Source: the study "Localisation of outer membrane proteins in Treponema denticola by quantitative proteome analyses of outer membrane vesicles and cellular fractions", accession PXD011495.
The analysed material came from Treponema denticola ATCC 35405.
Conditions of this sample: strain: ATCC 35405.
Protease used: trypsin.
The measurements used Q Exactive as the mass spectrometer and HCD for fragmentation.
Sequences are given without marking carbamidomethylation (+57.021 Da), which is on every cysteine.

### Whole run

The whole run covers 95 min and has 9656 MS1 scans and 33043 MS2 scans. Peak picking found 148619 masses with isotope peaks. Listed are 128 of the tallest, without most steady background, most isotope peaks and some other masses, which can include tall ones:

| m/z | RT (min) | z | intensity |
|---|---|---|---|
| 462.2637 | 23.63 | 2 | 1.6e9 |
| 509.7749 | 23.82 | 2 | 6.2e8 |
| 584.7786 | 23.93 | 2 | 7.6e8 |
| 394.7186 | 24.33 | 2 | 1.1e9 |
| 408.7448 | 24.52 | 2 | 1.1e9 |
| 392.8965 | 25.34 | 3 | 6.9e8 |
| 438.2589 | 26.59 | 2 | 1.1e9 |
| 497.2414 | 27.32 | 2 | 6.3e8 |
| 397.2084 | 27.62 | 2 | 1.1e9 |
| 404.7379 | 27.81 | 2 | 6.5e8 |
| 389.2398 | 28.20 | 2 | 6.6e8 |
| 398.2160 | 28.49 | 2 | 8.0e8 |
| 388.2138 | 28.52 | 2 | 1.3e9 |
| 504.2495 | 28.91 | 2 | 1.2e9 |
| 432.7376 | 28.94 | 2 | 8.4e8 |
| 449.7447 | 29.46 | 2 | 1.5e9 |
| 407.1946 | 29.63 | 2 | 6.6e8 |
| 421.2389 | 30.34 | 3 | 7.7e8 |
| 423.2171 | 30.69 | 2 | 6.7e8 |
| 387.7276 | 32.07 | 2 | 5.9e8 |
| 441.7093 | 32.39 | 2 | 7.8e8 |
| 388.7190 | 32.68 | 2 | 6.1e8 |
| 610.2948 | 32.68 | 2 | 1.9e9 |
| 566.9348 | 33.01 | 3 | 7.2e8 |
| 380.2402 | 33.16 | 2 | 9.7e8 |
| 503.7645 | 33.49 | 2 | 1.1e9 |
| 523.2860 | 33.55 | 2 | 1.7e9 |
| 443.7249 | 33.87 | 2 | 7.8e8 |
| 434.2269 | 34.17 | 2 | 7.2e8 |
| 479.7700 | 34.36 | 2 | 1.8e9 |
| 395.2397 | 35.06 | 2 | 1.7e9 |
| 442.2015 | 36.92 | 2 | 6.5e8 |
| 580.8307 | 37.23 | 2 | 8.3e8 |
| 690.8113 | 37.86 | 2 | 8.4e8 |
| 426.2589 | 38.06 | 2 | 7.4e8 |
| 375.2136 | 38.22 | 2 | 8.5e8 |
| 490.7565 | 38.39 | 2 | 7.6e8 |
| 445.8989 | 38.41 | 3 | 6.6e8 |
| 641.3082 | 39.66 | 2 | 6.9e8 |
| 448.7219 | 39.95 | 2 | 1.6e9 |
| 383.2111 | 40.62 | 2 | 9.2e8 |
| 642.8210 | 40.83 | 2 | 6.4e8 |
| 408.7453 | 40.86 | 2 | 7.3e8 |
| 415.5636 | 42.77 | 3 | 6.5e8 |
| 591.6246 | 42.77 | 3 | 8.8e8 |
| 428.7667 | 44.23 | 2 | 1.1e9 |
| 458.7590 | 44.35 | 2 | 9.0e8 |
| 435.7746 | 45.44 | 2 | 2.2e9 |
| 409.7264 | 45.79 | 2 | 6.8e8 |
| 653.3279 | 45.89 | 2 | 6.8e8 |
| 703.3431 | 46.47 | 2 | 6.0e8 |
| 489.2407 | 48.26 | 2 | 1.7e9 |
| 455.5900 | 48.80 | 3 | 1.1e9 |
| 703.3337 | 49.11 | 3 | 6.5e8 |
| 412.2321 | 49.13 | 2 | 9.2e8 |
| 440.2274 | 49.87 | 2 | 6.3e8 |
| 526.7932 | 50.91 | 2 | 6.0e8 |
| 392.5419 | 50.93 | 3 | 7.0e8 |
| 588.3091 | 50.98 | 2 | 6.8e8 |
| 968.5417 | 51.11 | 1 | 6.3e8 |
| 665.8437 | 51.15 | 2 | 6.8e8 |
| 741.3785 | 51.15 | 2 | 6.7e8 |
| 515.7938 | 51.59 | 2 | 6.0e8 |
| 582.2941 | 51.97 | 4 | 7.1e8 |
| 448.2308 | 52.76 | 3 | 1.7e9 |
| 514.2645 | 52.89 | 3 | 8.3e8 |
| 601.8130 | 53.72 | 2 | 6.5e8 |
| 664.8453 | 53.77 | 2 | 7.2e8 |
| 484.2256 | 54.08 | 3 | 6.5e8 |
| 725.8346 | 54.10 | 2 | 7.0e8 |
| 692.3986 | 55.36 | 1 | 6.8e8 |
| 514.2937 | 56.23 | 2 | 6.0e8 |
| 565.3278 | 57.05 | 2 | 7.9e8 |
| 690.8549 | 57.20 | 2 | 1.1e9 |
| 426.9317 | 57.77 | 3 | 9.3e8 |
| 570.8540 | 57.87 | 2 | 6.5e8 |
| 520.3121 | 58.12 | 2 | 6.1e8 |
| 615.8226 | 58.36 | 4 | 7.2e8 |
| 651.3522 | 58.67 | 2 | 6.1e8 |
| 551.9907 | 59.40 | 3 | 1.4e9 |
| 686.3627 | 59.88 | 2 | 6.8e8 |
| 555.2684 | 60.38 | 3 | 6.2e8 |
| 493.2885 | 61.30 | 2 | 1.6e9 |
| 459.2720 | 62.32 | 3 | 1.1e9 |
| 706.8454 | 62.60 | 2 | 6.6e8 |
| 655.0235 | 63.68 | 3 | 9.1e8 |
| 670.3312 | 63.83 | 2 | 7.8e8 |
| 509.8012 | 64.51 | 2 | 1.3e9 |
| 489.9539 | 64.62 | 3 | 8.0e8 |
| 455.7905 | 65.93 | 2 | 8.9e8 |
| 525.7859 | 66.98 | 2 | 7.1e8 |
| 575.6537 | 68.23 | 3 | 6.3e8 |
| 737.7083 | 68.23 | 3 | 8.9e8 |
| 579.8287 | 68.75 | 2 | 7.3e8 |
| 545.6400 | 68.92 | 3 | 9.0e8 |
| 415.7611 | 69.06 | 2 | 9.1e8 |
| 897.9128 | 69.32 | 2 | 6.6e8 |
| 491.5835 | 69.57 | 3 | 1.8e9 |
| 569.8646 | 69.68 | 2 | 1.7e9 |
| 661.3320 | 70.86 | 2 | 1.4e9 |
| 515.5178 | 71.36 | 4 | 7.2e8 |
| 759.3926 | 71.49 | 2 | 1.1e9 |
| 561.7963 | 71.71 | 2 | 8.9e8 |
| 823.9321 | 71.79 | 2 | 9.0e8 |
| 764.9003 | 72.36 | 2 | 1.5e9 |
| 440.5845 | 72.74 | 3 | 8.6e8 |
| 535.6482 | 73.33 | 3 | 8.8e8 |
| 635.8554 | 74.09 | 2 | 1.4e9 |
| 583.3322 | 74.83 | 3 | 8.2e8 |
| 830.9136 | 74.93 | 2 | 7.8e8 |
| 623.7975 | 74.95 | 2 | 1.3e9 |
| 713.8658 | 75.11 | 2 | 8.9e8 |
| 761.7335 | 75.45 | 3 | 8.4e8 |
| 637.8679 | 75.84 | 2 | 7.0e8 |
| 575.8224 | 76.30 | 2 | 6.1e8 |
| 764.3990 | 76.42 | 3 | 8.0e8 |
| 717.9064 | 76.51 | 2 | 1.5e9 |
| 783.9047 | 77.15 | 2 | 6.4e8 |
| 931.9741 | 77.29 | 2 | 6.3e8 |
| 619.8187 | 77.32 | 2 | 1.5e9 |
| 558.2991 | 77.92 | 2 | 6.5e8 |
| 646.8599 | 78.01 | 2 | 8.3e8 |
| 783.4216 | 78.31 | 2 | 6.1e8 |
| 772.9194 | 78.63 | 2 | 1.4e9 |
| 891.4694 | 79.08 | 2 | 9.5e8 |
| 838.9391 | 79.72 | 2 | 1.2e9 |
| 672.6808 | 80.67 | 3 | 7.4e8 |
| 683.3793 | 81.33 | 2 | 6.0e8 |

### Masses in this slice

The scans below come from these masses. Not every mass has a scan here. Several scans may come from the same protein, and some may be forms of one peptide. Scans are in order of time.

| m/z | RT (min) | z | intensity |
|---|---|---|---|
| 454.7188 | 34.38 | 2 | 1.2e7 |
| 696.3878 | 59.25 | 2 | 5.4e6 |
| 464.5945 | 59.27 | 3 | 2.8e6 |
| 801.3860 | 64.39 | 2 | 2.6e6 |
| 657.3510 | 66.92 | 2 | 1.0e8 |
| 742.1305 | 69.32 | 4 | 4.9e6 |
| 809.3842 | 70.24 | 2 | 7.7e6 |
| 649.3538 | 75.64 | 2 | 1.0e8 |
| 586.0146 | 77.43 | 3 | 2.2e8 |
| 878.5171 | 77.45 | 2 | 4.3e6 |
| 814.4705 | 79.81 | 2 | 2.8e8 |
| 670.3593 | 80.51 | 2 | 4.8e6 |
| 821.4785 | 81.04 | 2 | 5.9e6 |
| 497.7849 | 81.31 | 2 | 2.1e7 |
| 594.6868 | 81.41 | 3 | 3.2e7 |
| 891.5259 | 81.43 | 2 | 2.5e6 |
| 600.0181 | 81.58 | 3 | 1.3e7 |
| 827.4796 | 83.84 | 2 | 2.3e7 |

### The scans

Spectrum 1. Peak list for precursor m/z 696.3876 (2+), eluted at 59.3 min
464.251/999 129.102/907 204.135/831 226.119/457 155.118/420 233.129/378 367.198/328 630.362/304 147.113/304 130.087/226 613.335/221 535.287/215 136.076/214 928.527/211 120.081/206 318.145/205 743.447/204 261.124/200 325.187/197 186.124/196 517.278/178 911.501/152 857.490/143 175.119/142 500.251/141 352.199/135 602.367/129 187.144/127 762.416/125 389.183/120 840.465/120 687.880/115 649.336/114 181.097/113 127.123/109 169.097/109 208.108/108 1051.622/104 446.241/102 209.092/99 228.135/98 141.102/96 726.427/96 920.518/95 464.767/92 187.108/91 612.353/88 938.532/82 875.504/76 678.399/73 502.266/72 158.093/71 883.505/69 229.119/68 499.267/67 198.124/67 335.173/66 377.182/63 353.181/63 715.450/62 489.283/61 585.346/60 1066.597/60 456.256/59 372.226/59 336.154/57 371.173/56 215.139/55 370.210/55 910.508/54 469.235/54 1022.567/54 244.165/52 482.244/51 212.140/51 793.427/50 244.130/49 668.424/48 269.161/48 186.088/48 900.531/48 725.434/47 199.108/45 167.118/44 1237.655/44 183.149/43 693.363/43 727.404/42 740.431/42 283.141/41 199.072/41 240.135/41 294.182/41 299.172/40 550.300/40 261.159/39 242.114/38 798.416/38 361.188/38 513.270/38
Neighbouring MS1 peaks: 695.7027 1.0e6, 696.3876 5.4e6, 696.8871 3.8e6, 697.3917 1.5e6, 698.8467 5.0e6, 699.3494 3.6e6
Assigned peaks: y1 at 147.113 | y2 at 204.135 | y3 at 367.198 | y4 at 464.251 | y5 at 535.287 | y6 at 649.336 | y7 at 762.416 | y8 at 875.504 | y9 at 1022.567 | y12 at 1237.655 | b1 at 155.118 | b2 at 212.140 | b3 at 269.161 | b4 at 370.210 | b5 at 517.278 | b6 at 630.362 | b7 at 743.447 | b7^2+ at 372.226 | b8 at 857.490 | b9 at 928.527 | b9^2+ at 464.767 | y1-H2O at 129.102 | y1-NH3 at 130.087 | y2-H2O at 186.124 | y2-NH3 at 187.108 | y4-H2O at 446.241 | b4-H2O at 352.199 | b4-NH3 at 353.181 | b5-H2O at 499.267 | b5-NH3 at 500.251 | b6-H2O at 612.353 | b6-NH3 at 613.335 | b7-H2O at 725.434 | b8-NH3 at 840.465 | b9-H2O at 910.508 | b9-NH3 at 911.501 | b9-NH3^2+ at 456.256 | a1 at 127.123 | a5 at 489.283 | a6 at 602.367 | a7 at 715.450 | a9 at 900.531 | p-NH3^2+ at 687.880 | int(AP-CO) at 141.102 | int(NA-CO) at 158.093 | int(AP) at 169.097 | int(NA) at 186.088 | int(LN) at 228.135 | int(PY-CO) at 233.129 | int(PY) at 261.124 | int(FL) at 261.159 | int(NAP) at 283.141 | int(LNA) at 299.172 | int(PYG) at 318.145 | int(APYG) at 389.183 | immonium F at 120.081 | immonium Y at 136.076
Assignment: (+26.02)-KGGTFLLNAPYGK (prob. 0.90)
Protein: Pyruvate ferredoxin/flavodoxin oxidoreductase family protein (TDE_0665, Q73PY0)

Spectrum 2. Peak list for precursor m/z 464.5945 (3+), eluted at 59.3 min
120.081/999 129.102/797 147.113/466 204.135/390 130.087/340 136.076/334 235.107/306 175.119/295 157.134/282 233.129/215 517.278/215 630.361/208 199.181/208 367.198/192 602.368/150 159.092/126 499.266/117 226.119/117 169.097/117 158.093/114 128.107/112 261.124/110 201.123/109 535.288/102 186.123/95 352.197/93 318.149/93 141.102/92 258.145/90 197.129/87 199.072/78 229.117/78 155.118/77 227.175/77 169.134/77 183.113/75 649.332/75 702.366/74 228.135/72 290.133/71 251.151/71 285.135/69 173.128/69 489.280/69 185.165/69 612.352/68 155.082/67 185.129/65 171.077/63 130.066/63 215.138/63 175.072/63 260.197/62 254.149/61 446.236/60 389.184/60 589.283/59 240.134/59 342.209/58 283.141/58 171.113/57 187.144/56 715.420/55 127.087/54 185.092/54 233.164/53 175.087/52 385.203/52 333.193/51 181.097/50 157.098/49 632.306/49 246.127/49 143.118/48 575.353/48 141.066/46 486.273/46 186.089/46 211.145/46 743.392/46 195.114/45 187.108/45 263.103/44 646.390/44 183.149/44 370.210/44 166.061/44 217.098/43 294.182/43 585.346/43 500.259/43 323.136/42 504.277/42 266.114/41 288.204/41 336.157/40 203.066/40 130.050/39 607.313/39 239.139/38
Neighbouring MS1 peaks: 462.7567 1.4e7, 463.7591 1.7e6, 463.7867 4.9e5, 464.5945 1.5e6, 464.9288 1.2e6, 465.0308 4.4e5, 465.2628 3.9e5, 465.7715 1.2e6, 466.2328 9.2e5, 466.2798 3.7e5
The same neutral mass as scan 1, at another charge and at about the same time. The peaks in common include scan 1's b4, b5, b6, y1, y2, y3, y5 and y6.
Assigned peaks: y1 at 147.113 | y2 at 204.135 | y3 at 367.198 | y5 at 535.288 | y6 at 649.332 | b1 at 155.118 | b4 at 370.210 | b5 at 517.278 | b6 at 630.361 | y1-H2O at 129.102 | y1-NH3 at 130.087 | y2-H2O at 186.123 | y2-NH3 at 187.108 | y6-NH3 at 632.306 | b2-NH3 at 195.114 | b3-H2O at 251.151 | b4-H2O at 352.197 | b5-H2O at 499.266 | b6-H2O at 612.352 | a5 at 489.280 | a6 at 602.368 | int(NAP) at 283.141 | int(APYG) at 389.184 | immonium F at 120.081 | immonium Y at 136.076
Assignment: (+26.02)-KGGTFLLNAPYGK (prob. 0.90)
Protein: Pyruvate ferredoxin/flavodoxin oxidoreductase family protein (TDE_0665, Q73PY0)

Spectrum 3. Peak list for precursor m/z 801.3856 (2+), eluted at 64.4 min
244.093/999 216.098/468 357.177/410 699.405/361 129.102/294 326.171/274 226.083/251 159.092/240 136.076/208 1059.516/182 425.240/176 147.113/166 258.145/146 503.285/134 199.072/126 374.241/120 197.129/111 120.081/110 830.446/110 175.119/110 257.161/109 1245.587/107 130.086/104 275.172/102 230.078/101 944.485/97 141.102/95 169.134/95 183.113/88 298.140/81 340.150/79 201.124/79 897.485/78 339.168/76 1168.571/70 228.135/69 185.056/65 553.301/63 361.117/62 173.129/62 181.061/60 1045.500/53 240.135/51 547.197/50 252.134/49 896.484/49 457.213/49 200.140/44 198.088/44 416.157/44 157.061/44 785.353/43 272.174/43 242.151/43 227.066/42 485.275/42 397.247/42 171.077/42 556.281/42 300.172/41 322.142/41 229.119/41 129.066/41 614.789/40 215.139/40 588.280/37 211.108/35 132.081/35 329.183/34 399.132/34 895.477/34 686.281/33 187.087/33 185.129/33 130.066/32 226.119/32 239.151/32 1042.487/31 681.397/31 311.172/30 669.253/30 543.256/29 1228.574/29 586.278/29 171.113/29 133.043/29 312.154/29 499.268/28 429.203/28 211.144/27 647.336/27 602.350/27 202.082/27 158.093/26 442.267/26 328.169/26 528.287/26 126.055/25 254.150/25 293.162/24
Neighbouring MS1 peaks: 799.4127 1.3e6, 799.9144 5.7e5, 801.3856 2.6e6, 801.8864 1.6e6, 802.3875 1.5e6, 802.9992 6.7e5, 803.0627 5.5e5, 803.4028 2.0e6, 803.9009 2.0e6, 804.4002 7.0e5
Assigned peaks: y1 at 147.113 | y2 at 275.172 | y3 at 374.241 | y4 at 503.285 | y5 at 602.350 | y6 at 699.405 | y7 at 830.446 | y8 at 944.485 | y9 at 1059.516 | y10 at 1245.587 | b2 at 244.093 | b3 at 357.177 | b4 at 543.256 | y1-H2O at 129.102 | y1-NH3 at 130.086 | y2-H2O at 257.161 | y2-NH3 at 258.145 | y4-H2O at 485.275 | y6-H2O at 681.397 | y9-NH3 at 1042.487 | y10-NH3 at 1228.574 | y10-NH3^2+ at 614.789 | b2-H2O at 226.083 | b2-NH3 at 227.066 | b3-H2O at 339.168 | b3-NH3 at 340.150 | a2 at 216.098 | a3 at 329.183 | int(PV-CO) at 169.134 | int(PV) at 197.129 | int(VQ-CO) at 200.140 | int(VE-CO) at 201.124 | int(DN-CO) at 202.082 | int(VE-H2O) at 211.108 | int(VQ) at 228.135 | int(VE) at 229.119 | int(DN) at 230.078 | int(IW-CO) at 272.174 | int(IW) at 300.172 | int(PVE) at 326.171 | int(MPV) at 328.169 | int(DNM) at 361.117 | int(WDN) at 416.157 | int(PVEV) at 425.240 | int(MPVE) at 457.213 | int(WDNM) at 547.197 | int(PVEVQ) at 553.301 | immonium W at 159.092
Assignment: NEIWDNMPVEVQK (prob. 0.99)
Protein: Pyruvate ferredoxin/flavodoxin oxidoreductase family protein (TDE_0665, Q73PY0)

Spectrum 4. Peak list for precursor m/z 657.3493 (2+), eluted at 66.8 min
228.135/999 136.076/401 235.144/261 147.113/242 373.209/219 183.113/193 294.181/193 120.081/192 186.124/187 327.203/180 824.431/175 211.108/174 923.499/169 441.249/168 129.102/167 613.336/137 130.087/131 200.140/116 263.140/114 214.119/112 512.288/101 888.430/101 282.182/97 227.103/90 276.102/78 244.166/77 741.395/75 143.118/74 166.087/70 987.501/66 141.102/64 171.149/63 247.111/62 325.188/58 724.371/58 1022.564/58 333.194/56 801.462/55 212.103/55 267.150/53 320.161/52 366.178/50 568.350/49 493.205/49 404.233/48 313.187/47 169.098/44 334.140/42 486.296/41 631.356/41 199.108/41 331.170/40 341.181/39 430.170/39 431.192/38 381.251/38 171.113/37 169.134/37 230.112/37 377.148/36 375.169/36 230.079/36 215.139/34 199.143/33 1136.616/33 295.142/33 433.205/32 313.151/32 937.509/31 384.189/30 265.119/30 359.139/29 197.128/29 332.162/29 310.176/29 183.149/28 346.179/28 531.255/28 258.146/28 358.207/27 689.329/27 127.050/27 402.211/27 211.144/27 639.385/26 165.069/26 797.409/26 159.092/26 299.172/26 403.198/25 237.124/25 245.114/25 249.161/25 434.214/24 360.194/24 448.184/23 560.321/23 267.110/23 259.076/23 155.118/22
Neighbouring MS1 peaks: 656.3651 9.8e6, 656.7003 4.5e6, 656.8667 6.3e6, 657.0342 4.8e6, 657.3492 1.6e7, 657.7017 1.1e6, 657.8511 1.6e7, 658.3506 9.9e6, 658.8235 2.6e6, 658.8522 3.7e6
Assigned peaks: y1 at 147.113 | y2 at 294.181 | y3 at 441.249 | y4 at 512.288 | y5 at 613.336 | y6 at 741.395 | y7 at 888.430 | y8 at 987.501 | b2 at 228.135 | b3 at 327.203 | y1-H2O at 129.102 | y1-NH3 at 130.087 | y6-NH3 at 724.371 | y7-CH4SO at 824.431 | y8-CH4SO at 923.499 | y9-CH4SO at 1022.564 | y10-CH4SO at 1136.616 | b2-NH3 at 211.108 | b3-NH3 at 310.176 | a2 at 200.140 | int(NVV) at 313.187 | int(TAF) at 320.161 | int(VVM(+15.99)) at 346.179 | int(M(+15.99)QT-H2O) at 359.139 | int(VM(+15.99)Q) at 375.169 | int(M(+15.99)QT) at 377.148 | int(M(+15.99)QTA) at 448.184 | immonium F at 120.081
Assignment: INVVM(+15.99)QTAFFK (prob. 0.99)
Protein: Pyruvate ferredoxin/flavodoxin oxidoreductase family protein (TDE_0665, Q73PY0)

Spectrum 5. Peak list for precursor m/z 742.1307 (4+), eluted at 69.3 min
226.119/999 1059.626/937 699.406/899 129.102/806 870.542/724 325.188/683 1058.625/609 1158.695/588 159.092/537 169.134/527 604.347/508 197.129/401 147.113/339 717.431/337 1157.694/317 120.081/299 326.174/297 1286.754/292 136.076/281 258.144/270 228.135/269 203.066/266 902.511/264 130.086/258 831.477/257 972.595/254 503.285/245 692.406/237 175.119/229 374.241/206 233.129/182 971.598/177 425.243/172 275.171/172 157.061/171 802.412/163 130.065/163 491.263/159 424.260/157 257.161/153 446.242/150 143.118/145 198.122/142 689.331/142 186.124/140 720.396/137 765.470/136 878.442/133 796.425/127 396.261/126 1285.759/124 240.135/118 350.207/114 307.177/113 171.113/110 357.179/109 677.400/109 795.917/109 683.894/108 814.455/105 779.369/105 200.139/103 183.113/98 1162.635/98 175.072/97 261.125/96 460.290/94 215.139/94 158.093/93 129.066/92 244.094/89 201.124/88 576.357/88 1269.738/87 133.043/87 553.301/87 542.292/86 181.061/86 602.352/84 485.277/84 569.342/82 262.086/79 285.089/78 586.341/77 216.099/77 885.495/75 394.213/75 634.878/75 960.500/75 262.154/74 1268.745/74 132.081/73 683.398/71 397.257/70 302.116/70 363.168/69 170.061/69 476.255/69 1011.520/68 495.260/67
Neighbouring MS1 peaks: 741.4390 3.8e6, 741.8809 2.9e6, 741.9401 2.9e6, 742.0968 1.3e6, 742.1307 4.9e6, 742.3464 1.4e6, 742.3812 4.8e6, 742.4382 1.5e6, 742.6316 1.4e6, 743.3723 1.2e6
Assigned peaks: y1 at 147.113 | y2 at 275.171 | y3 at 374.241 | y4 at 503.285 | y5 at 602.352 | y6 at 699.406 | y6^2+ at 350.207 | b2 at 186.124 | b5 at 491.263 | b6 at 604.347 | b7 at 717.431 | b8 at 831.477 | b9 at 902.511 | b11 at 1162.635 | b15^2+ at 795.917 | y1-H2O at 129.102 | y1-NH3 at 130.086 | y2-H2O at 257.161 | y2-NH3 at 258.144 | y4-H2O at 485.277 | y9-CH4SO at 1011.520 | b3-NH3 at 226.119 | b6-H2O at 586.341 | b8-NH3 at 814.455 | int(GGT) at 216.099 | int(PVE) at 326.174 | int(NEI) at 357.179 | int(GGTF) at 363.168 | int(PVEV) at 425.243 | int(PYGK) at 446.242 | int(PVEVQ) at 553.301 | int(PYGKNE) at 689.331 | immonium F at 120.081 | immonium Y at 136.076 | immonium W at 159.092 | b15^2+ iso1 at 796.425
Assignment: KGGTFLLNAPYGKNEIWDNM(+15.99)PVEVQK isolated at M+1 (prob. 0.95)
Protein: Pyruvate ferredoxin/flavodoxin oxidoreductase family protein (TDE_0665, Q73PY0)

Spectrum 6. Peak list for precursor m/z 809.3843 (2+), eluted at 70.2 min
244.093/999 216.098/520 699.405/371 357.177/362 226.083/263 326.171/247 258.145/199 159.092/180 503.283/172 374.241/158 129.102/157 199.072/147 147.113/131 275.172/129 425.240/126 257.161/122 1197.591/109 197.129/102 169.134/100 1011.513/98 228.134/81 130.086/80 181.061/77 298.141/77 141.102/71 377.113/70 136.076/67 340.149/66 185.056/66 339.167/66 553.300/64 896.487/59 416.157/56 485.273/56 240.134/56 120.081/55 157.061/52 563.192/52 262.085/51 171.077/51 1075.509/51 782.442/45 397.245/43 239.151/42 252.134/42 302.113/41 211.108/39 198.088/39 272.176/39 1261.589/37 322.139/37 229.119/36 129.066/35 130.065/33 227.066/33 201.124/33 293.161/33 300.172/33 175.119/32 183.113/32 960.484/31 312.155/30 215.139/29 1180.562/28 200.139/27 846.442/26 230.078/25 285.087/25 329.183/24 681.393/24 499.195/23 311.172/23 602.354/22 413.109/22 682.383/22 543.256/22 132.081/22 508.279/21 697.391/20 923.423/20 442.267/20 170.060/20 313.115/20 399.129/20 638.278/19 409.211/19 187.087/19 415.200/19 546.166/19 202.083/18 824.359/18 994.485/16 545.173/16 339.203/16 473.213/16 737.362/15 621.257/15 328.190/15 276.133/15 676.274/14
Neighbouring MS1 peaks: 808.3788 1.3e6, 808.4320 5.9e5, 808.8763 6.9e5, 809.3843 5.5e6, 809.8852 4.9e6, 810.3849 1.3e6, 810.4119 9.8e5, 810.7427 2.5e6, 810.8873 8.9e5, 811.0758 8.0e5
Compared with scan 3, this peptide measures about 16.00 Da heavier. The peaks in common include that scan's b3, b4, y1, y2, y3, y4, y5 and y6. Moved by the same mass: that scan's y7 to 846.442, y8 to 960.484, y9 to 1075.509, y10 to 1261.589.
Assigned peaks: y1 at 147.113 | y2 at 275.172 | y3 at 374.241 | y4 at 503.283 | y5 at 602.354 | y6 at 699.405 | y7 at 846.442 | y8 at 960.484 | y9 at 1075.509 | y10 at 1261.589 | b2 at 244.093 | b3 at 357.177 | b4 at 543.256 | y1-H2O at 129.102 | y1-NH3 at 130.086 | y2-H2O at 257.161 | y2-NH3 at 258.145 | y4-H2O at 485.273 | y6-H2O at 681.393 | y6-NH3 at 682.383 | y7-CH4SO at 782.442 | y8-CH4SO at 896.487 | y9-CH4SO at 1011.513 | y10-CH4SO at 1197.591 | b2-H2O at 226.083 | b2-NH3 at 227.066 | b3-H2O at 339.167 | b3-NH3 at 340.149 | a2 at 216.098 | a3 at 329.183 | int(PV-CO) at 169.134 | int(PV) at 197.129 | int(VQ-CO) at 200.139 | int(VE-CO) at 201.124 | int(DN-CO) at 202.083 | int(VE-H2O) at 211.108 | int(VQ) at 228.134 | int(VE) at 229.119 | int(DN) at 230.078 | int(NM(+15.99)) at 262.085 | int(IW-CO) at 272.176 | int(IW) at 300.172 | int(WD) at 302.113 | int(PVE) at 326.171 | int(DNM(+15.99)) at 377.113 | int(IWD) at 415.200 | int(WDN) at 416.157 | int(PVEV) at 425.240 | int(PVEVQ) at 553.300 | int(WDNM(+15.99)) at 563.192 | immonium W at 159.092
Assignment: NEIWDNM(+15.99)PVEVQK (prob. 0.99)
Protein: Pyruvate ferredoxin/flavodoxin oxidoreductase family protein (TDE_0665, Q73PY0)

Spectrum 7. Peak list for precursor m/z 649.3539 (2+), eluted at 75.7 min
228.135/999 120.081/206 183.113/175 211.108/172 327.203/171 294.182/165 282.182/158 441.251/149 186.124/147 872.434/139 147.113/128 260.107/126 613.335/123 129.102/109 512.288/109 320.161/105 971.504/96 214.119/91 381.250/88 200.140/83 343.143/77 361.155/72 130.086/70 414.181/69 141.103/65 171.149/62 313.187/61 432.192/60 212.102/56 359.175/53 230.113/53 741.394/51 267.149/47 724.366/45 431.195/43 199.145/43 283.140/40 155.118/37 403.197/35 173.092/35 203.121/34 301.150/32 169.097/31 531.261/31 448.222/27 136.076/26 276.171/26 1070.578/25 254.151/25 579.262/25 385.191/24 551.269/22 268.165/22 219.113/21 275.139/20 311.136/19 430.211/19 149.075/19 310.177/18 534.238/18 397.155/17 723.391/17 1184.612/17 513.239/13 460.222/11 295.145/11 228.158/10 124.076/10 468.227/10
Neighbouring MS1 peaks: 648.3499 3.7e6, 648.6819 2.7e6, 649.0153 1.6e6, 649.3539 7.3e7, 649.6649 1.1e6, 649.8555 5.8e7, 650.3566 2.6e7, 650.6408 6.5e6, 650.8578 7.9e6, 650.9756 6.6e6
Relative to scan 4, this peptide measures about 15.99 Da lighter. Recurring here: that scan's b2, b3, y1, y2, y3, y4, y5 and y6. Shifted by that mass: that scan's y7 to 872.434, y8 to 971.504.
Assigned peaks: y1 at 147.113 | y2 at 294.182 | y3 at 441.251 | y4 at 512.288 | y5 at 613.335 | y6 at 741.394 | y7 at 872.434 | y8 at 971.504 | y9 at 1070.578 | y10 at 1184.612 | b2 at 228.135 | b3 at 327.203 | y1-H2O at 129.102 | y1-NH3 at 130.086 | y2-H2O at 276.171 | y6-H2O at 723.391 | y6-NH3 at 724.366 | b2-NH3 at 211.108 | b3-NH3 at 310.177 | a2 at 200.140 | int(VV-CO) at 171.149 | int(TA) at 173.092 | int(NV-CO) at 186.124 | int(VV) at 199.145 | int(QT-H2O) at 212.102 | int(NV) at 214.119 | int(AF) at 219.113 | int(QT) at 230.113 | int(MQ) at 260.107 | int(FF-CO) at 267.149 | int(QTA-H2O) at 283.140 | int(FF) at 295.145 | int(QTA) at 301.150 | int(NVV) at 313.187 | int(TAF) at 320.161 | int(MQT-H2O) at 343.143 | int(VMQ) at 359.175 | int(MQT) at 361.155 | int(MQTA) at 432.192 | int(QTAF) at 448.222 | int(VMQT) at 460.222 | immonium F at 120.081
Assignment: INVVMQTAFFK (prob. 0.99)
Protein: Pyruvate ferredoxin/flavodoxin oxidoreductase family protein (TDE_0665, Q73PY0)

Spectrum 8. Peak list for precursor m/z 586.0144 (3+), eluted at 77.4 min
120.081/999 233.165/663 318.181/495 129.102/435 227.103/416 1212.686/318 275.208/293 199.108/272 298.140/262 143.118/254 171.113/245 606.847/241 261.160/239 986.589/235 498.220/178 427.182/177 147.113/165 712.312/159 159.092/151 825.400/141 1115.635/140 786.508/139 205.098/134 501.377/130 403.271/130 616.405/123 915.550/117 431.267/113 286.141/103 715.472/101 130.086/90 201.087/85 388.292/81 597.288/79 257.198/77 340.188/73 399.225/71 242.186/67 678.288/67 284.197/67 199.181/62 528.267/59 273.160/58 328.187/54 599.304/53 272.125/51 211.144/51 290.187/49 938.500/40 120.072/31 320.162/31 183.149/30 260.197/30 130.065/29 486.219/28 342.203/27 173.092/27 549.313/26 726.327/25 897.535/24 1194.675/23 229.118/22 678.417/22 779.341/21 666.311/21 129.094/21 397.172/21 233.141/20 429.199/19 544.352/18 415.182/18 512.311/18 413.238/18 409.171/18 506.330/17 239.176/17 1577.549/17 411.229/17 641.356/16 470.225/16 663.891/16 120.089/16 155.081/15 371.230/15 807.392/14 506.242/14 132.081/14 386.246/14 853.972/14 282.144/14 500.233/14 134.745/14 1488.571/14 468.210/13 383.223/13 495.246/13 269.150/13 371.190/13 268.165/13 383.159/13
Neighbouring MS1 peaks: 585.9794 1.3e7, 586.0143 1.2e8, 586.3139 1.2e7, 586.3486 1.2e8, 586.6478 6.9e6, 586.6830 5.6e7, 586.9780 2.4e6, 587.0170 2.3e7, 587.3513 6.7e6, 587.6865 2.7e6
Assigned peaks: y1 at 147.113 | y2 at 275.208 | y3 at 388.292 | y4 at 501.377 | y5 at 616.405 | y6 at 715.472 | y7 at 786.508 | y8 at 915.550 | y9 at 986.589 | y10 at 1115.635 | y11 at 1212.686 | y11^2+ at 606.847 | b2 at 261.160 | b3 at 318.181 | b4 at 431.267 | b5 at 544.352 | y1-H2O at 129.102 | y1-NH3 at 130.086 | y2-H2O at 257.198 | y8-H2O at 897.535 | y10-H2O^2+ at 549.313 | y11-H2O at 1194.675 | a2 at 233.165 | a3 at 290.187 | a4 at 403.271 | int(GI-CO) at 143.118 | int(GI) at 171.113 | int(EA-CO) at 173.092 | int(LP-CO) at 183.149 | int(PE-CO) at 199.108 | int(EA) at 201.087 | int(FG) at 205.098 | int(LP) at 211.144 | int(PE) at 227.103 | int(DL) at 229.118 | int(IK) at 242.186 | int(AEA) at 272.125 | int(GIL) at 284.197 | int(AVD) at 286.141 | int(PEA) at 298.140 | int(VDL) at 328.187 | int(LPE) at 340.188 | int(DLI) at 342.203 | int(AVDL) at 399.225 | int(EAVD) at 415.182 | int(PEAE) at 427.182 | int(PEAEA) at 498.220 | int(PEAEAV) at 597.288 | immonium F at 120.081
Assignment: IFGILPEAEAVDLIKK (prob. 0.99)
Protein: Pyruvate ferredoxin/flavodoxin oxidoreductase family protein (TDE_0665, Q73PY0)

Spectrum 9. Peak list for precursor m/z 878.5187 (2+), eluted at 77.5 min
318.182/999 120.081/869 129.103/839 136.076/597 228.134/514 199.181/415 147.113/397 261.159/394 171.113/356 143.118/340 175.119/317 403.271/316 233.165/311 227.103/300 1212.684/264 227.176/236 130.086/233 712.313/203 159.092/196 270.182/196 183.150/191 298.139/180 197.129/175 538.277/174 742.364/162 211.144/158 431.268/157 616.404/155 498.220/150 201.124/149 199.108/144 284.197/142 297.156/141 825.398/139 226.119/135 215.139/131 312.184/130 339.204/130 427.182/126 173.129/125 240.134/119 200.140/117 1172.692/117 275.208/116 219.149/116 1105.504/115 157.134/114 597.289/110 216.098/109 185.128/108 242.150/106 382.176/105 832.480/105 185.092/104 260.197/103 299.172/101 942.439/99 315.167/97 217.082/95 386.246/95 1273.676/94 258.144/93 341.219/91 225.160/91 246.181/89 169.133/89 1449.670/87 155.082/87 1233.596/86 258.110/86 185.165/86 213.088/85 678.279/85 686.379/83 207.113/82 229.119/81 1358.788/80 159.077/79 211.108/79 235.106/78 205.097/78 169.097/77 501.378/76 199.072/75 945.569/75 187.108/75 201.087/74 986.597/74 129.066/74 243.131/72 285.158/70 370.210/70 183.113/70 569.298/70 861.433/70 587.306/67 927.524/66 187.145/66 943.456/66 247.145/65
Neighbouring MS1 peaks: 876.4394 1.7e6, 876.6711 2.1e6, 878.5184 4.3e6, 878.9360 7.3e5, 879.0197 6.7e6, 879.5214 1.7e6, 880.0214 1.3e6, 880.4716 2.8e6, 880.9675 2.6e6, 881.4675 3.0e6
Same neutral mass as scan 8, in a different charge state and at about the same time. Shared peaks include that scan's b3, b4, y1, y2, y4, y5, y9 and y11.
Assigned peaks: y1 at 147.113 | y2 at 275.208 | y4 at 501.378 | y5 at 616.404 | y9 at 986.597 | y11 at 1212.684 | b2 at 261.159 | b3 at 318.182 | b4 at 431.268 | y1-H2O at 129.103 | y1-NH3 at 130.086 | a2 at 233.165 | a4 at 403.271 | int(GIL) at 284.197 | int(PEA) at 298.139 | int(PEAE) at 427.182 | int(PEAEA) at 498.220 | int(PEAEAV) at 597.289 | immonium F at 120.081
Assignment: IFGILPEAEAVDLIKK (prob. 0.99)
Protein: Pyruvate ferredoxin/flavodoxin oxidoreductase family protein (TDE_0665, Q73PY0)

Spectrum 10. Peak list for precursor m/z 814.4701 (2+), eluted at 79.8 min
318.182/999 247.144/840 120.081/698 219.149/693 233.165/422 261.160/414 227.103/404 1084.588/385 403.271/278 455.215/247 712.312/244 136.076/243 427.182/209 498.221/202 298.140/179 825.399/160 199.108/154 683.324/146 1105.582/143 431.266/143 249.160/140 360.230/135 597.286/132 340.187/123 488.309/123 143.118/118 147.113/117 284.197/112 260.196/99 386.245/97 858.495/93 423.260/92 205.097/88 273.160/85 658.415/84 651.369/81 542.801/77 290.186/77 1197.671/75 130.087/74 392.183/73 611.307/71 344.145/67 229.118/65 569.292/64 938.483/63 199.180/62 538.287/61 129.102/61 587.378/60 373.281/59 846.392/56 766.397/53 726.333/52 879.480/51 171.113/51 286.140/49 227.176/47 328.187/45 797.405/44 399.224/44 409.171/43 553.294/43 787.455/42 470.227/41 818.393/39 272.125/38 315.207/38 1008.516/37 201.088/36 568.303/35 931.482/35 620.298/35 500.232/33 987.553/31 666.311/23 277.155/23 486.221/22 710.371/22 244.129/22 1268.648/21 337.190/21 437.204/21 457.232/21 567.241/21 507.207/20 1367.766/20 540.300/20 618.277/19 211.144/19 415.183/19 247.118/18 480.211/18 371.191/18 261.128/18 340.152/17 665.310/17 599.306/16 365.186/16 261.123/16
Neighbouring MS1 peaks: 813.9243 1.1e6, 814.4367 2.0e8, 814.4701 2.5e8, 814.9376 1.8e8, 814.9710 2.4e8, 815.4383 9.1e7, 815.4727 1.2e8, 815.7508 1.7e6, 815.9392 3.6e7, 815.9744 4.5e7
Relative to scan 8, this peptide measures about 128.10 Da lighter. Shared peaks include scan 8's b2, b3, b4 and y1. Moved by the same mass: that scan's y3 to 260.196 (y2 here), y4 to 373.281 (y3 here), y5 to 488.309 (y4 here), y6 to 587.378 (y5 here), y7 to 658.415 (y6 here).
Assigned peaks: y1 at 147.113 | y2 at 260.196 | y3 at 373.281 | y4 at 488.309 | y5 at 587.378 | y6 at 658.415 | y7 at 787.455 | y8 at 858.495 | y10 at 1084.588 | y10^2+ at 542.801 | y11 at 1197.671 | y13 at 1367.766 | b2 at 261.160 | b3 at 318.182 | b4 at 431.266 | y1-H2O at 129.102 | y1-NH3 at 130.087 | a2 at 233.165 | a3 at 290.186 | a4 at 403.271 | int(AEA) at 272.125 | int(GIL) at 284.197 | int(AVD) at 286.140 | int(PEA) at 298.140 | int(VDL) at 328.187 | int(LPE) at 340.187 | int(AEAV) at 371.191 | int(AVDL) at 399.224 | int(EAVD) at 415.183 | int(PEAE) at 427.182 | int(PEAEA) at 498.221 | int(PEAEAV) at 597.286 | immonium F at 120.081
Assignment: IFGILPEAEAVDLIK (prob. 0.99)
Protein: Pyruvate ferredoxin/flavodoxin oxidoreductase family protein (TDE_0665, Q73PY0)

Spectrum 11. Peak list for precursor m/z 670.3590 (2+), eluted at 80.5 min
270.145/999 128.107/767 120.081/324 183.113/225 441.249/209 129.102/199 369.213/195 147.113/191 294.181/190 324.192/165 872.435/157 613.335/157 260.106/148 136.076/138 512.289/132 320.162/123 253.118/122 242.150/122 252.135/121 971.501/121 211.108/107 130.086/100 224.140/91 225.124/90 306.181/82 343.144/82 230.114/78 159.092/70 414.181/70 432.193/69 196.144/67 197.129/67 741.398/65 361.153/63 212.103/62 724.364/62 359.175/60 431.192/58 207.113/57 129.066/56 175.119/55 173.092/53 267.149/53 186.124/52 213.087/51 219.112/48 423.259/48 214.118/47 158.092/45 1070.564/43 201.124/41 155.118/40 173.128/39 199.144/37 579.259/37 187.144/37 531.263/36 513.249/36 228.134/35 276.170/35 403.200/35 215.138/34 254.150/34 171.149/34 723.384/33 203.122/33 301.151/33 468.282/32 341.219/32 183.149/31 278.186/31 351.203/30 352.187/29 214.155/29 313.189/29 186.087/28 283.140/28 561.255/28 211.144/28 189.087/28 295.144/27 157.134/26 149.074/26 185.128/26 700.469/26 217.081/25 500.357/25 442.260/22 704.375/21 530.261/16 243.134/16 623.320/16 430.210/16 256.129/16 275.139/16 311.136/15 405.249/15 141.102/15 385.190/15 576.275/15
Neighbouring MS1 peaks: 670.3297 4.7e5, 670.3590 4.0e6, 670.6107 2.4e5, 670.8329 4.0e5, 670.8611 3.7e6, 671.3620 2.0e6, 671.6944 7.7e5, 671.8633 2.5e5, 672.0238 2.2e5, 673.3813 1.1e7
Against scan 7, the neutral mass is about 42.01 Da heavier. Recurring here: scan 7's y2, y3, y4, y5, y6, y7, y8 and y9. Moved by the same mass: that scan's b2 to 270.145, b3 to 369.213.
Assigned peaks: y1 at 147.113 | y2 at 294.181 | y3 at 441.249 | y4 at 512.289 | y5 at 613.335 | y6 at 741.398 | y7 at 872.435 | y8 at 971.501 | y9 at 1070.564 | b2 at 270.145 | b3 at 369.213 | b4 at 468.282 | y1-H2O at 129.102 | y1-NH3 at 130.086 | y2-H2O at 276.170 | y6-H2O at 723.384 | y6-NH3 at 724.364 | b2-H2O at 252.135 | b2-NH3 at 253.118 | b3-H2O at 351.203 | b3-NH3 at 352.187 | a1 at 128.107 | a2 at 242.150 | a3 at 341.219 | int(VV-CO) at 171.149 | int(TA) at 173.092 | int(NV-CO) at 186.124 | int(VV) at 199.144 | int(QT-H2O) at 212.103 | int(NV) at 214.118 | int(AF) at 219.112 | int(QT) at 230.114 | int(MQ) at 260.106 | int(FF-CO) at 267.149 | int(QTA-H2O) at 283.140 | int(FF) at 295.144 | int(QTA) at 301.151 | int(NVV) at 313.189 | int(TAF) at 320.162 | int(MQT-H2O) at 343.144 | int(VMQ) at 359.175 | int(MQT) at 361.153 | int(MQTA) at 432.193 | immonium F at 120.081
Assignment: (+42.01)-INVVMQTAFFK (prob. 0.55) / another sequence or form (prob. 0.45)
Protein: Pyruvate ferredoxin/flavodoxin oxidoreductase family protein (TDE_0665, Q73PY0), if the peptide is right

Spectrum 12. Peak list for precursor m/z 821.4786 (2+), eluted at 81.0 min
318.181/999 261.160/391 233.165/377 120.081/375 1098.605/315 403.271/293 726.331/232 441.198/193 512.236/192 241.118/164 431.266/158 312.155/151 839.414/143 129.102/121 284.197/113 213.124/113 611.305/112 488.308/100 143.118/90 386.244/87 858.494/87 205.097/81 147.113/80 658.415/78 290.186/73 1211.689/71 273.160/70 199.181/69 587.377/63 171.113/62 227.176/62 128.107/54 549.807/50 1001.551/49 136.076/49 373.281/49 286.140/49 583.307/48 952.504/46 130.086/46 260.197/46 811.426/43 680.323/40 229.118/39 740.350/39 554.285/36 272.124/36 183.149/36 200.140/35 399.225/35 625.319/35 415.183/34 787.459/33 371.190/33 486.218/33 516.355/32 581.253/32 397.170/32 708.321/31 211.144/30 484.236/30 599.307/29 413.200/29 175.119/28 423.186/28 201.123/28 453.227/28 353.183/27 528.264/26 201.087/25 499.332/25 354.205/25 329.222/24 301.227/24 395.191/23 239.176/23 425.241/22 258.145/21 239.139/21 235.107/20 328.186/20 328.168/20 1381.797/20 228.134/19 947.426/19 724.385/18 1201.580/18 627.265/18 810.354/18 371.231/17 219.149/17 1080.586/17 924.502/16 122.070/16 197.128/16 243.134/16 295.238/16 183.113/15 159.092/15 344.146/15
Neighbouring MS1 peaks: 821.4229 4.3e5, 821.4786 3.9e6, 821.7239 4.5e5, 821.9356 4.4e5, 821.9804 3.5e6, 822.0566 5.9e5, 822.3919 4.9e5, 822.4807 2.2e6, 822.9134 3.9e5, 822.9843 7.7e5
Compared with scan 10, this peptide measures about 14.02 Da heavier. Shared peaks include scan 10's y1, y2, y3, y4, y5, y6, y7 and y8. Shifted by that mass, divided by the ion's charge: scan 10's y10 to 1098.605, y10^2+ to 549.807, y11 to 1211.689, y13 to 1381.797.
Assigned peaks: y1 at 147.113 | y2 at 260.197 | y3 at 373.281 | y4 at 488.308 | y5 at 587.377 | y6 at 658.415 | y7 at 787.459 | y8 at 858.494 | y9 at 1001.551 | y10 at 1098.605 | y10^2+ at 549.807 | y11 at 1211.689 | y13 at 1381.797 | b2 at 261.160 | b3 at 318.181 | b4 at 431.266 | y1-H2O at 129.102 | y1-NH3 at 130.086 | y10-H2O at 1080.586 | a2 at 233.165 | a3 at 290.186 | a4 at 403.271 | int(GI-CO) at 143.118 | int(GI) at 171.113 | int(LP-CO) at 183.149 | int(IL-CO) at 199.181 | int(AE) at 201.087 | int(DL-CO) at 201.123 | int(FG) at 205.097 | int(LP) at 211.144 | int(PE(+14.02)-CO) at 213.124 | int(IL) at 227.176 | int(DL) at 229.118 | int(PE(+14.02)) at 241.118 | int(AEA) at 272.124 | int(GIL) at 284.197 | int(AVD) at 286.140 | int(PE(+14.02)A) at 312.155 | int(VDL) at 328.186 | int(E(+14.02)AE) at 344.146 | int(LPE(+14.02)) at 354.205 | int(AEAV) at 371.190 | int(AVDL) at 399.225 | int(E(+14.02)AEA) at 415.183 | int(LPE(+14.02)A) at 425.241 | int(PE(+14.02)AE) at 441.198 | int(PE(+14.02)AEA) at 512.236 | int(PE(+14.02)AEAV) at 611.305 | immonium F at 120.081
Assignment: IFGILPE(+14.02)AEAVDLIK (prob. 0.90)
Protein: Pyruvate ferredoxin/flavodoxin oxidoreductase family protein (TDE_0665, Q73PY0)

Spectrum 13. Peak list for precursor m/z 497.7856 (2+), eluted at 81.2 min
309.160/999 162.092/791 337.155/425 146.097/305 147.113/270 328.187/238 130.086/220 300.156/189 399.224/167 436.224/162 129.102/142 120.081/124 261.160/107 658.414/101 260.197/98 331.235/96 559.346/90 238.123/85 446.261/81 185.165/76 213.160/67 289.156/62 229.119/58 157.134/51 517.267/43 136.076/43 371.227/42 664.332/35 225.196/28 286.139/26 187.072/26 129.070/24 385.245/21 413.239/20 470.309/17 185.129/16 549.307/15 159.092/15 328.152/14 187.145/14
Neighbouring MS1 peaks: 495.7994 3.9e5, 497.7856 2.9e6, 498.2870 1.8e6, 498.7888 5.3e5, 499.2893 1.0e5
Assigned peaks: y1 at 147.113 | y2 at 260.197 | y3 at 331.235 | y4 at 446.261 | y5 at 559.346 | y6 at 658.414 | b2 at 337.155 | b3 at 436.224 | b4 at 549.307 | b5 at 664.332 | y1-H2O at 129.102 | y1-NH3 at 130.086 | a1 at 146.097 | a2 at 309.160 | int(AI-CO) at 157.134 | int(AI) at 185.129 | int(VI-CO) at 185.165 | int(DA) at 187.072 | int(VI) at 213.160 | int(ID) at 229.119 | int(IDA) at 300.156 | int(VID) at 328.187 | int(VIDA) at 399.224 | int(IDAI) at 413.239 | immonium F at 120.081 | immonium Y at 136.076
Assignment: (+26.02)-FYVIDAIK (prob. 0.85) / another sequence or form (prob. 0.15)
Protein: Pyruvate ferredoxin/flavodoxin oxidoreductase family protein (TDE_0665, Q73PY0)

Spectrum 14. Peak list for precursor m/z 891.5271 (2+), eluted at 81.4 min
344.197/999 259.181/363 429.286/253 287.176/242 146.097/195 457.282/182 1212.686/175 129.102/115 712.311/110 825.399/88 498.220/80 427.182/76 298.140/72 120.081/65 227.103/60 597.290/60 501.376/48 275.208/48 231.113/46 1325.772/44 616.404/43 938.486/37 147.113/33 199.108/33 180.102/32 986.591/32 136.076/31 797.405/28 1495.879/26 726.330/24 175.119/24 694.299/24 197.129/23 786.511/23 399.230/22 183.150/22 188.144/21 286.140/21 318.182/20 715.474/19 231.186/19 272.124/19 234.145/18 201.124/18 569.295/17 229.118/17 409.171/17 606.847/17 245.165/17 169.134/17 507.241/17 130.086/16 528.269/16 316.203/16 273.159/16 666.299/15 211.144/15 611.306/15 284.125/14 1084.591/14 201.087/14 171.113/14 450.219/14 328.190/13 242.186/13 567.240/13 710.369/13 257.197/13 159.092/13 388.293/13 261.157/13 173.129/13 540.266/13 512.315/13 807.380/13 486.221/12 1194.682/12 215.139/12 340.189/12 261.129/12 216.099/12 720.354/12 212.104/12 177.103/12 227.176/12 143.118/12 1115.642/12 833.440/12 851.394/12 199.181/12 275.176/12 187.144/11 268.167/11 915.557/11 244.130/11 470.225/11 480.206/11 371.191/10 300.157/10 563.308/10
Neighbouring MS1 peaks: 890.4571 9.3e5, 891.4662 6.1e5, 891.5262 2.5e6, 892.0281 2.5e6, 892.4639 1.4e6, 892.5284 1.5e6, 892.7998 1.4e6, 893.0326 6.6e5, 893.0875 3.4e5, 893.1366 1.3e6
Compared with scan 9, the neutral mass is about 26.02 Da heavier. Shared peaks include that scan's y1, y2, y4, y5, y9 and y11. Moved by the same mass: scan 9's b2 to 287.176, b3 to 344.197, b4 to 457.282.
Assigned peaks: y1 at 147.113 | y2 at 275.208 | y3 at 388.293 | y4 at 501.376 | y5 at 616.404 | y6 at 715.474 | y7 at 786.511 | y8 at 915.557 | y9 at 986.591 | y10 at 1115.642 | y11 at 1212.686 | y11^2+ at 606.847 | y12 at 1325.772 | y14 at 1495.879 | b2 at 287.176 | b3 at 344.197 | b4 at 457.282 | y1-H2O at 129.102 | y1-NH3 at 130.086 | y2-H2O at 257.197 | y11-H2O at 1194.682 | a2 at 259.181 | a3 at 316.203 | a4 at 429.286 | int(GI-CO) at 143.118 | int(GI) at 171.113 | int(LP-CO) at 183.150 | int(PE-CO) at 199.108 | int(IL-CO) at 199.181 | int(EA) at 201.087 | int(DL-CO) at 201.124 | int(LP) at 211.144 | int(PE) at 227.103 | int(IL) at 227.176 | int(DL) at 229.118 | int(IK) at 242.186 | int(AEA) at 272.124 | int(AVD) at 286.140 | int(PEA) at 298.140 | int(EAV) at 300.157 | int(FGI) at 318.182 | int(VDL) at 328.190 | int(LPE) at 340.189 | int(AEAV) at 371.191 | int(PEAE) at 427.182 | int(PEAEA) at 498.220 | int(PEAEAV) at 597.290 | immonium F at 120.081
Assignment: (+26.02)-IFGILPEAEAVDLIKK (prob. 0.90)
Protein: Pyruvate ferredoxin/flavodoxin oxidoreductase family protein (TDE_0665, Q73PY0)

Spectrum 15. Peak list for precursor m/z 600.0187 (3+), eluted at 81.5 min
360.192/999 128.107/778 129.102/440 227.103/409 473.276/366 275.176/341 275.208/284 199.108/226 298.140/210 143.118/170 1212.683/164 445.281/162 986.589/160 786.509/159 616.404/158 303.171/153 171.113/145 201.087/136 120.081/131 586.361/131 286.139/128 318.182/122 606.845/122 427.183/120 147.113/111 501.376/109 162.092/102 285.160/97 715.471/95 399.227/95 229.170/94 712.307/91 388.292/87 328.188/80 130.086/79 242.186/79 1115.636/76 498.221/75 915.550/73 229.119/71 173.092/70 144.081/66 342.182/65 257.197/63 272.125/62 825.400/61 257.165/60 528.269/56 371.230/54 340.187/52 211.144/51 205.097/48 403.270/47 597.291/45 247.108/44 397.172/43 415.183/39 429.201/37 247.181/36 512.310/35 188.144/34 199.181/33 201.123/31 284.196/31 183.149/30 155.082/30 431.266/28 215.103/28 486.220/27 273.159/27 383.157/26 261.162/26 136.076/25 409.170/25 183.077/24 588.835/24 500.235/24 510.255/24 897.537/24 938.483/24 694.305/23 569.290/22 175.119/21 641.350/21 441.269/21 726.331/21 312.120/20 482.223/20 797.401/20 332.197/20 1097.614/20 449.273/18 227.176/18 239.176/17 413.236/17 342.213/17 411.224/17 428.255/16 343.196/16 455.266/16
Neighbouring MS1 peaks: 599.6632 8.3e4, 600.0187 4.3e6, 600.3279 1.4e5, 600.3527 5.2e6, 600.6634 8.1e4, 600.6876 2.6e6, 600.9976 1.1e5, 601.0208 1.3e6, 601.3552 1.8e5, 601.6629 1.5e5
Compared with scan 9, the neutral mass is about 42.01 Da heavier. Recurring here: that scan's y1, y2, y4, y5, y9 and y11. Shifted by that mass: scan 9's b2 to 303.171, b3 to 360.192, b4 to 473.276.
Assigned peaks: y1 at 147.113 | y2 at 275.208 | y3 at 388.292 | y4 at 501.376 | y5 at 616.404 | y6 at 715.471 | y7 at 786.509 | y8 at 915.550 | y9 at 986.589 | y10 at 1115.636 | y11 at 1212.683 | y11^2+ at 606.845 | b2 at 303.171 | b3 at 360.192 | b4 at 473.276 | b5 at 586.361 | y1-H2O at 129.102 | y1-NH3 at 130.086 | y2-H2O at 257.197 | y8-H2O at 897.537 | y8-H2O^2+ at 449.273 | y10-H2O at 1097.614 | b2-H2O at 285.160 | b3-H2O at 342.182 | b4-H2O at 455.266 | a1 at 128.107 | a2 at 275.176 | a3 at 332.197 | a4 at 445.281 | int(GI-CO) at 143.118 | int(GI) at 171.113 | int(EA-CO) at 173.092 | int(EA-H2O) at 183.077 | int(LP-CO) at 183.149 | int(PE-CO) at 199.108 | int(IL-CO) at 199.181 | int(EA) at 201.087 | int(DL-CO) at 201.123 | int(FG) at 205.097 | int(LP) at 211.144 | int(VD) at 215.103 | int(PE) at 227.103 | int(IL) at 227.176 | int(DL) at 229.119 | int(IK) at 242.186 | int(AEA) at 272.125 | int(GIL) at 284.196 | int(AVD) at 286.139 | int(PEA) at 298.140 | int(FGI) at 318.182 | int(VDL) at 328.188 | int(LPE) at 340.187 | int(AVDL) at 399.227 | int(LPEA) at 411.224 | int(EAVD) at 415.183 | int(PEAE) at 427.183 | int(FGIL) at 431.266 | int(VDLI) at 441.269 | int(PEAEA) at 498.221 | int(PEAEAV) at 597.291 | immonium F at 120.081
Assignment: (+42.01)-IFGILPEAEAVDLIKK (prob. 0.90)
Protein: Pyruvate ferredoxin/flavodoxin oxidoreductase family protein (TDE_0665, Q73PY0)

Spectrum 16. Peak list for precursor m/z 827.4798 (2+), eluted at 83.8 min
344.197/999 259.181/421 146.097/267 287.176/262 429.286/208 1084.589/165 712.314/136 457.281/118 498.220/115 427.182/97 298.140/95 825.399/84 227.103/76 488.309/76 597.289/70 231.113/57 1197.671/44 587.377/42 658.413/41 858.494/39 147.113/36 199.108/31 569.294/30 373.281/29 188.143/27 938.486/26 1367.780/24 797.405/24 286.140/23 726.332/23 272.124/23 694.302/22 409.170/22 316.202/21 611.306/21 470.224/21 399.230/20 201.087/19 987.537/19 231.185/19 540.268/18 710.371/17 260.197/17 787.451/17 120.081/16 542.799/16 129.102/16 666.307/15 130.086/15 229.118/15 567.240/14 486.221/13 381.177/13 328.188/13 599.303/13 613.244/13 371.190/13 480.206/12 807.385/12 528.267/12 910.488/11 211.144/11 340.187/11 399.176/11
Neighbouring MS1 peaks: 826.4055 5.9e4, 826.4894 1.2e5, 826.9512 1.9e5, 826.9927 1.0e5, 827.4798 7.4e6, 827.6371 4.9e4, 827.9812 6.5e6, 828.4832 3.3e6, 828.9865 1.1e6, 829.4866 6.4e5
Against scan 10, the neutral mass is about 26.02 Da heavier. The peaks in common include scan 10's y5, y6, y7, y8, y10, y10^2+, y11 and y13. Moved by the same mass: that scan's b2 to 287.176, b3 to 344.197, b4 to 457.281.
Assigned peaks: y1 at 147.113 | y2 at 260.197 | y3 at 373.281 | y4 at 488.309 | y5 at 587.377 | y6 at 658.413 | y7 at 787.451 | y8 at 858.494 | y9 at 987.537 | y10 at 1084.589 | y10^2+ at 542.799 | y11 at 1197.671 | y13 at 1367.780 | b2 at 287.176 | b3 at 344.197 | b4 at 457.281 | y1-H2O at 129.102 | y1-NH3 at 130.086 | a2 at 259.181 | a3 at 316.202 | a4 at 429.286 | int(PE-CO) at 199.108 | int(EA) at 201.087 | int(LP) at 211.144 | int(PE) at 227.103 | int(DL) at 229.118 | int(AEA) at 272.124 | int(AVD) at 286.140 | int(PEA) at 298.140 | int(VDL) at 328.188 | int(LPE) at 340.187 | int(AEAV) at 371.190 | int(PEAE) at 427.182 | int(PEAEA) at 498.220 | int(PEAEAV) at 597.289 | immonium F at 120.081
Assignment: (+26.02)-IFGILPEAEAVDLIK (prob. 0.90)
Protein: Pyruvate ferredoxin/flavodoxin oxidoreductase family protein (TDE_0665, Q73PY0)

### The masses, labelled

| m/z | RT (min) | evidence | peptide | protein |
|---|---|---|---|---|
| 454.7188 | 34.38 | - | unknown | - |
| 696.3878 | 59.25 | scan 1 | (+26.02)-KGGTFLLNAPYGK | Pyruvate ferredoxin/flavodoxin oxidoreductase family protein (Q73PY0) |
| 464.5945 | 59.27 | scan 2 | (+26.02)-KGGTFLLNAPYGK | Pyruvate ferredoxin/flavodoxin oxidoreductase family protein (Q73PY0) |
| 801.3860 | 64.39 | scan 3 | NEIWDNMPVEVQK | Pyruvate ferredoxin/flavodoxin oxidoreductase family protein (Q73PY0) |
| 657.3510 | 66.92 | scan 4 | INVVM(+15.99)QTAFFK | Pyruvate ferredoxin/flavodoxin oxidoreductase family protein (Q73PY0) |
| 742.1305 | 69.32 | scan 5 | KGGTFLLNAPYGKNEIWDNM(+15.99)PVEVQK isolated at M+1 | Pyruvate ferredoxin/flavodoxin oxidoreductase family protein (Q73PY0) |
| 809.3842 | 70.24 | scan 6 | NEIWDNM(+15.99)PVEVQK | Pyruvate ferredoxin/flavodoxin oxidoreductase family protein (Q73PY0) |
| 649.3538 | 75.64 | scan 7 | INVVMQTAFFK | Pyruvate ferredoxin/flavodoxin oxidoreductase family protein (Q73PY0) |
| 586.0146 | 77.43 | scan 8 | IFGILPEAEAVDLIKK | Pyruvate ferredoxin/flavodoxin oxidoreductase family protein (Q73PY0) |
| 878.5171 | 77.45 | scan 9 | IFGILPEAEAVDLIKK | Pyruvate ferredoxin/flavodoxin oxidoreductase family protein (Q73PY0) |
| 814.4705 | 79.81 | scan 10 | IFGILPEAEAVDLIK | Pyruvate ferredoxin/flavodoxin oxidoreductase family protein (Q73PY0) |
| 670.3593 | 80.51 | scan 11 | (+42.01)-INVVMQTAFFK (uncertain) | Pyruvate ferredoxin/flavodoxin oxidoreductase family protein (Q73PY0), if the peptide is right |
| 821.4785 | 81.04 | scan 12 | IFGILPE(+14.02)AEAVDLIK | Pyruvate ferredoxin/flavodoxin oxidoreductase family protein (Q73PY0) |
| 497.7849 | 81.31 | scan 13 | (+26.02)-FYVIDAIK | Pyruvate ferredoxin/flavodoxin oxidoreductase family protein (Q73PY0) |
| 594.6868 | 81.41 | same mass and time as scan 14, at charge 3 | (+26.02)-IFGILPEAEAVDLIKK | Pyruvate ferredoxin/flavodoxin oxidoreductase family protein (Q73PY0) |
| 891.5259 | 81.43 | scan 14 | (+26.02)-IFGILPEAEAVDLIKK | Pyruvate ferredoxin/flavodoxin oxidoreductase family protein (Q73PY0) |
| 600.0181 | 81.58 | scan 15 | (+42.01)-IFGILPEAEAVDLIKK | Pyruvate ferredoxin/flavodoxin oxidoreductase family protein (Q73PY0) |
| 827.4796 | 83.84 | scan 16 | (+26.02)-IFGILPEAEAVDLIK | Pyruvate ferredoxin/flavodoxin oxidoreductase family protein (Q73PY0) |

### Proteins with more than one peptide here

- Scans 1, 2, 3, 4, 5, 6, 7, 8, 9, 10, 12, 13, 14, 15 and 16: 7 peptides of Pyruvate ferredoxin/flavodoxin oxidoreductase family protein (TDE_0665, Q73PY0). These scans cover residues 514-539, 548-555 and 566-592 of its 1186 residues. Scan 11 may belong here too.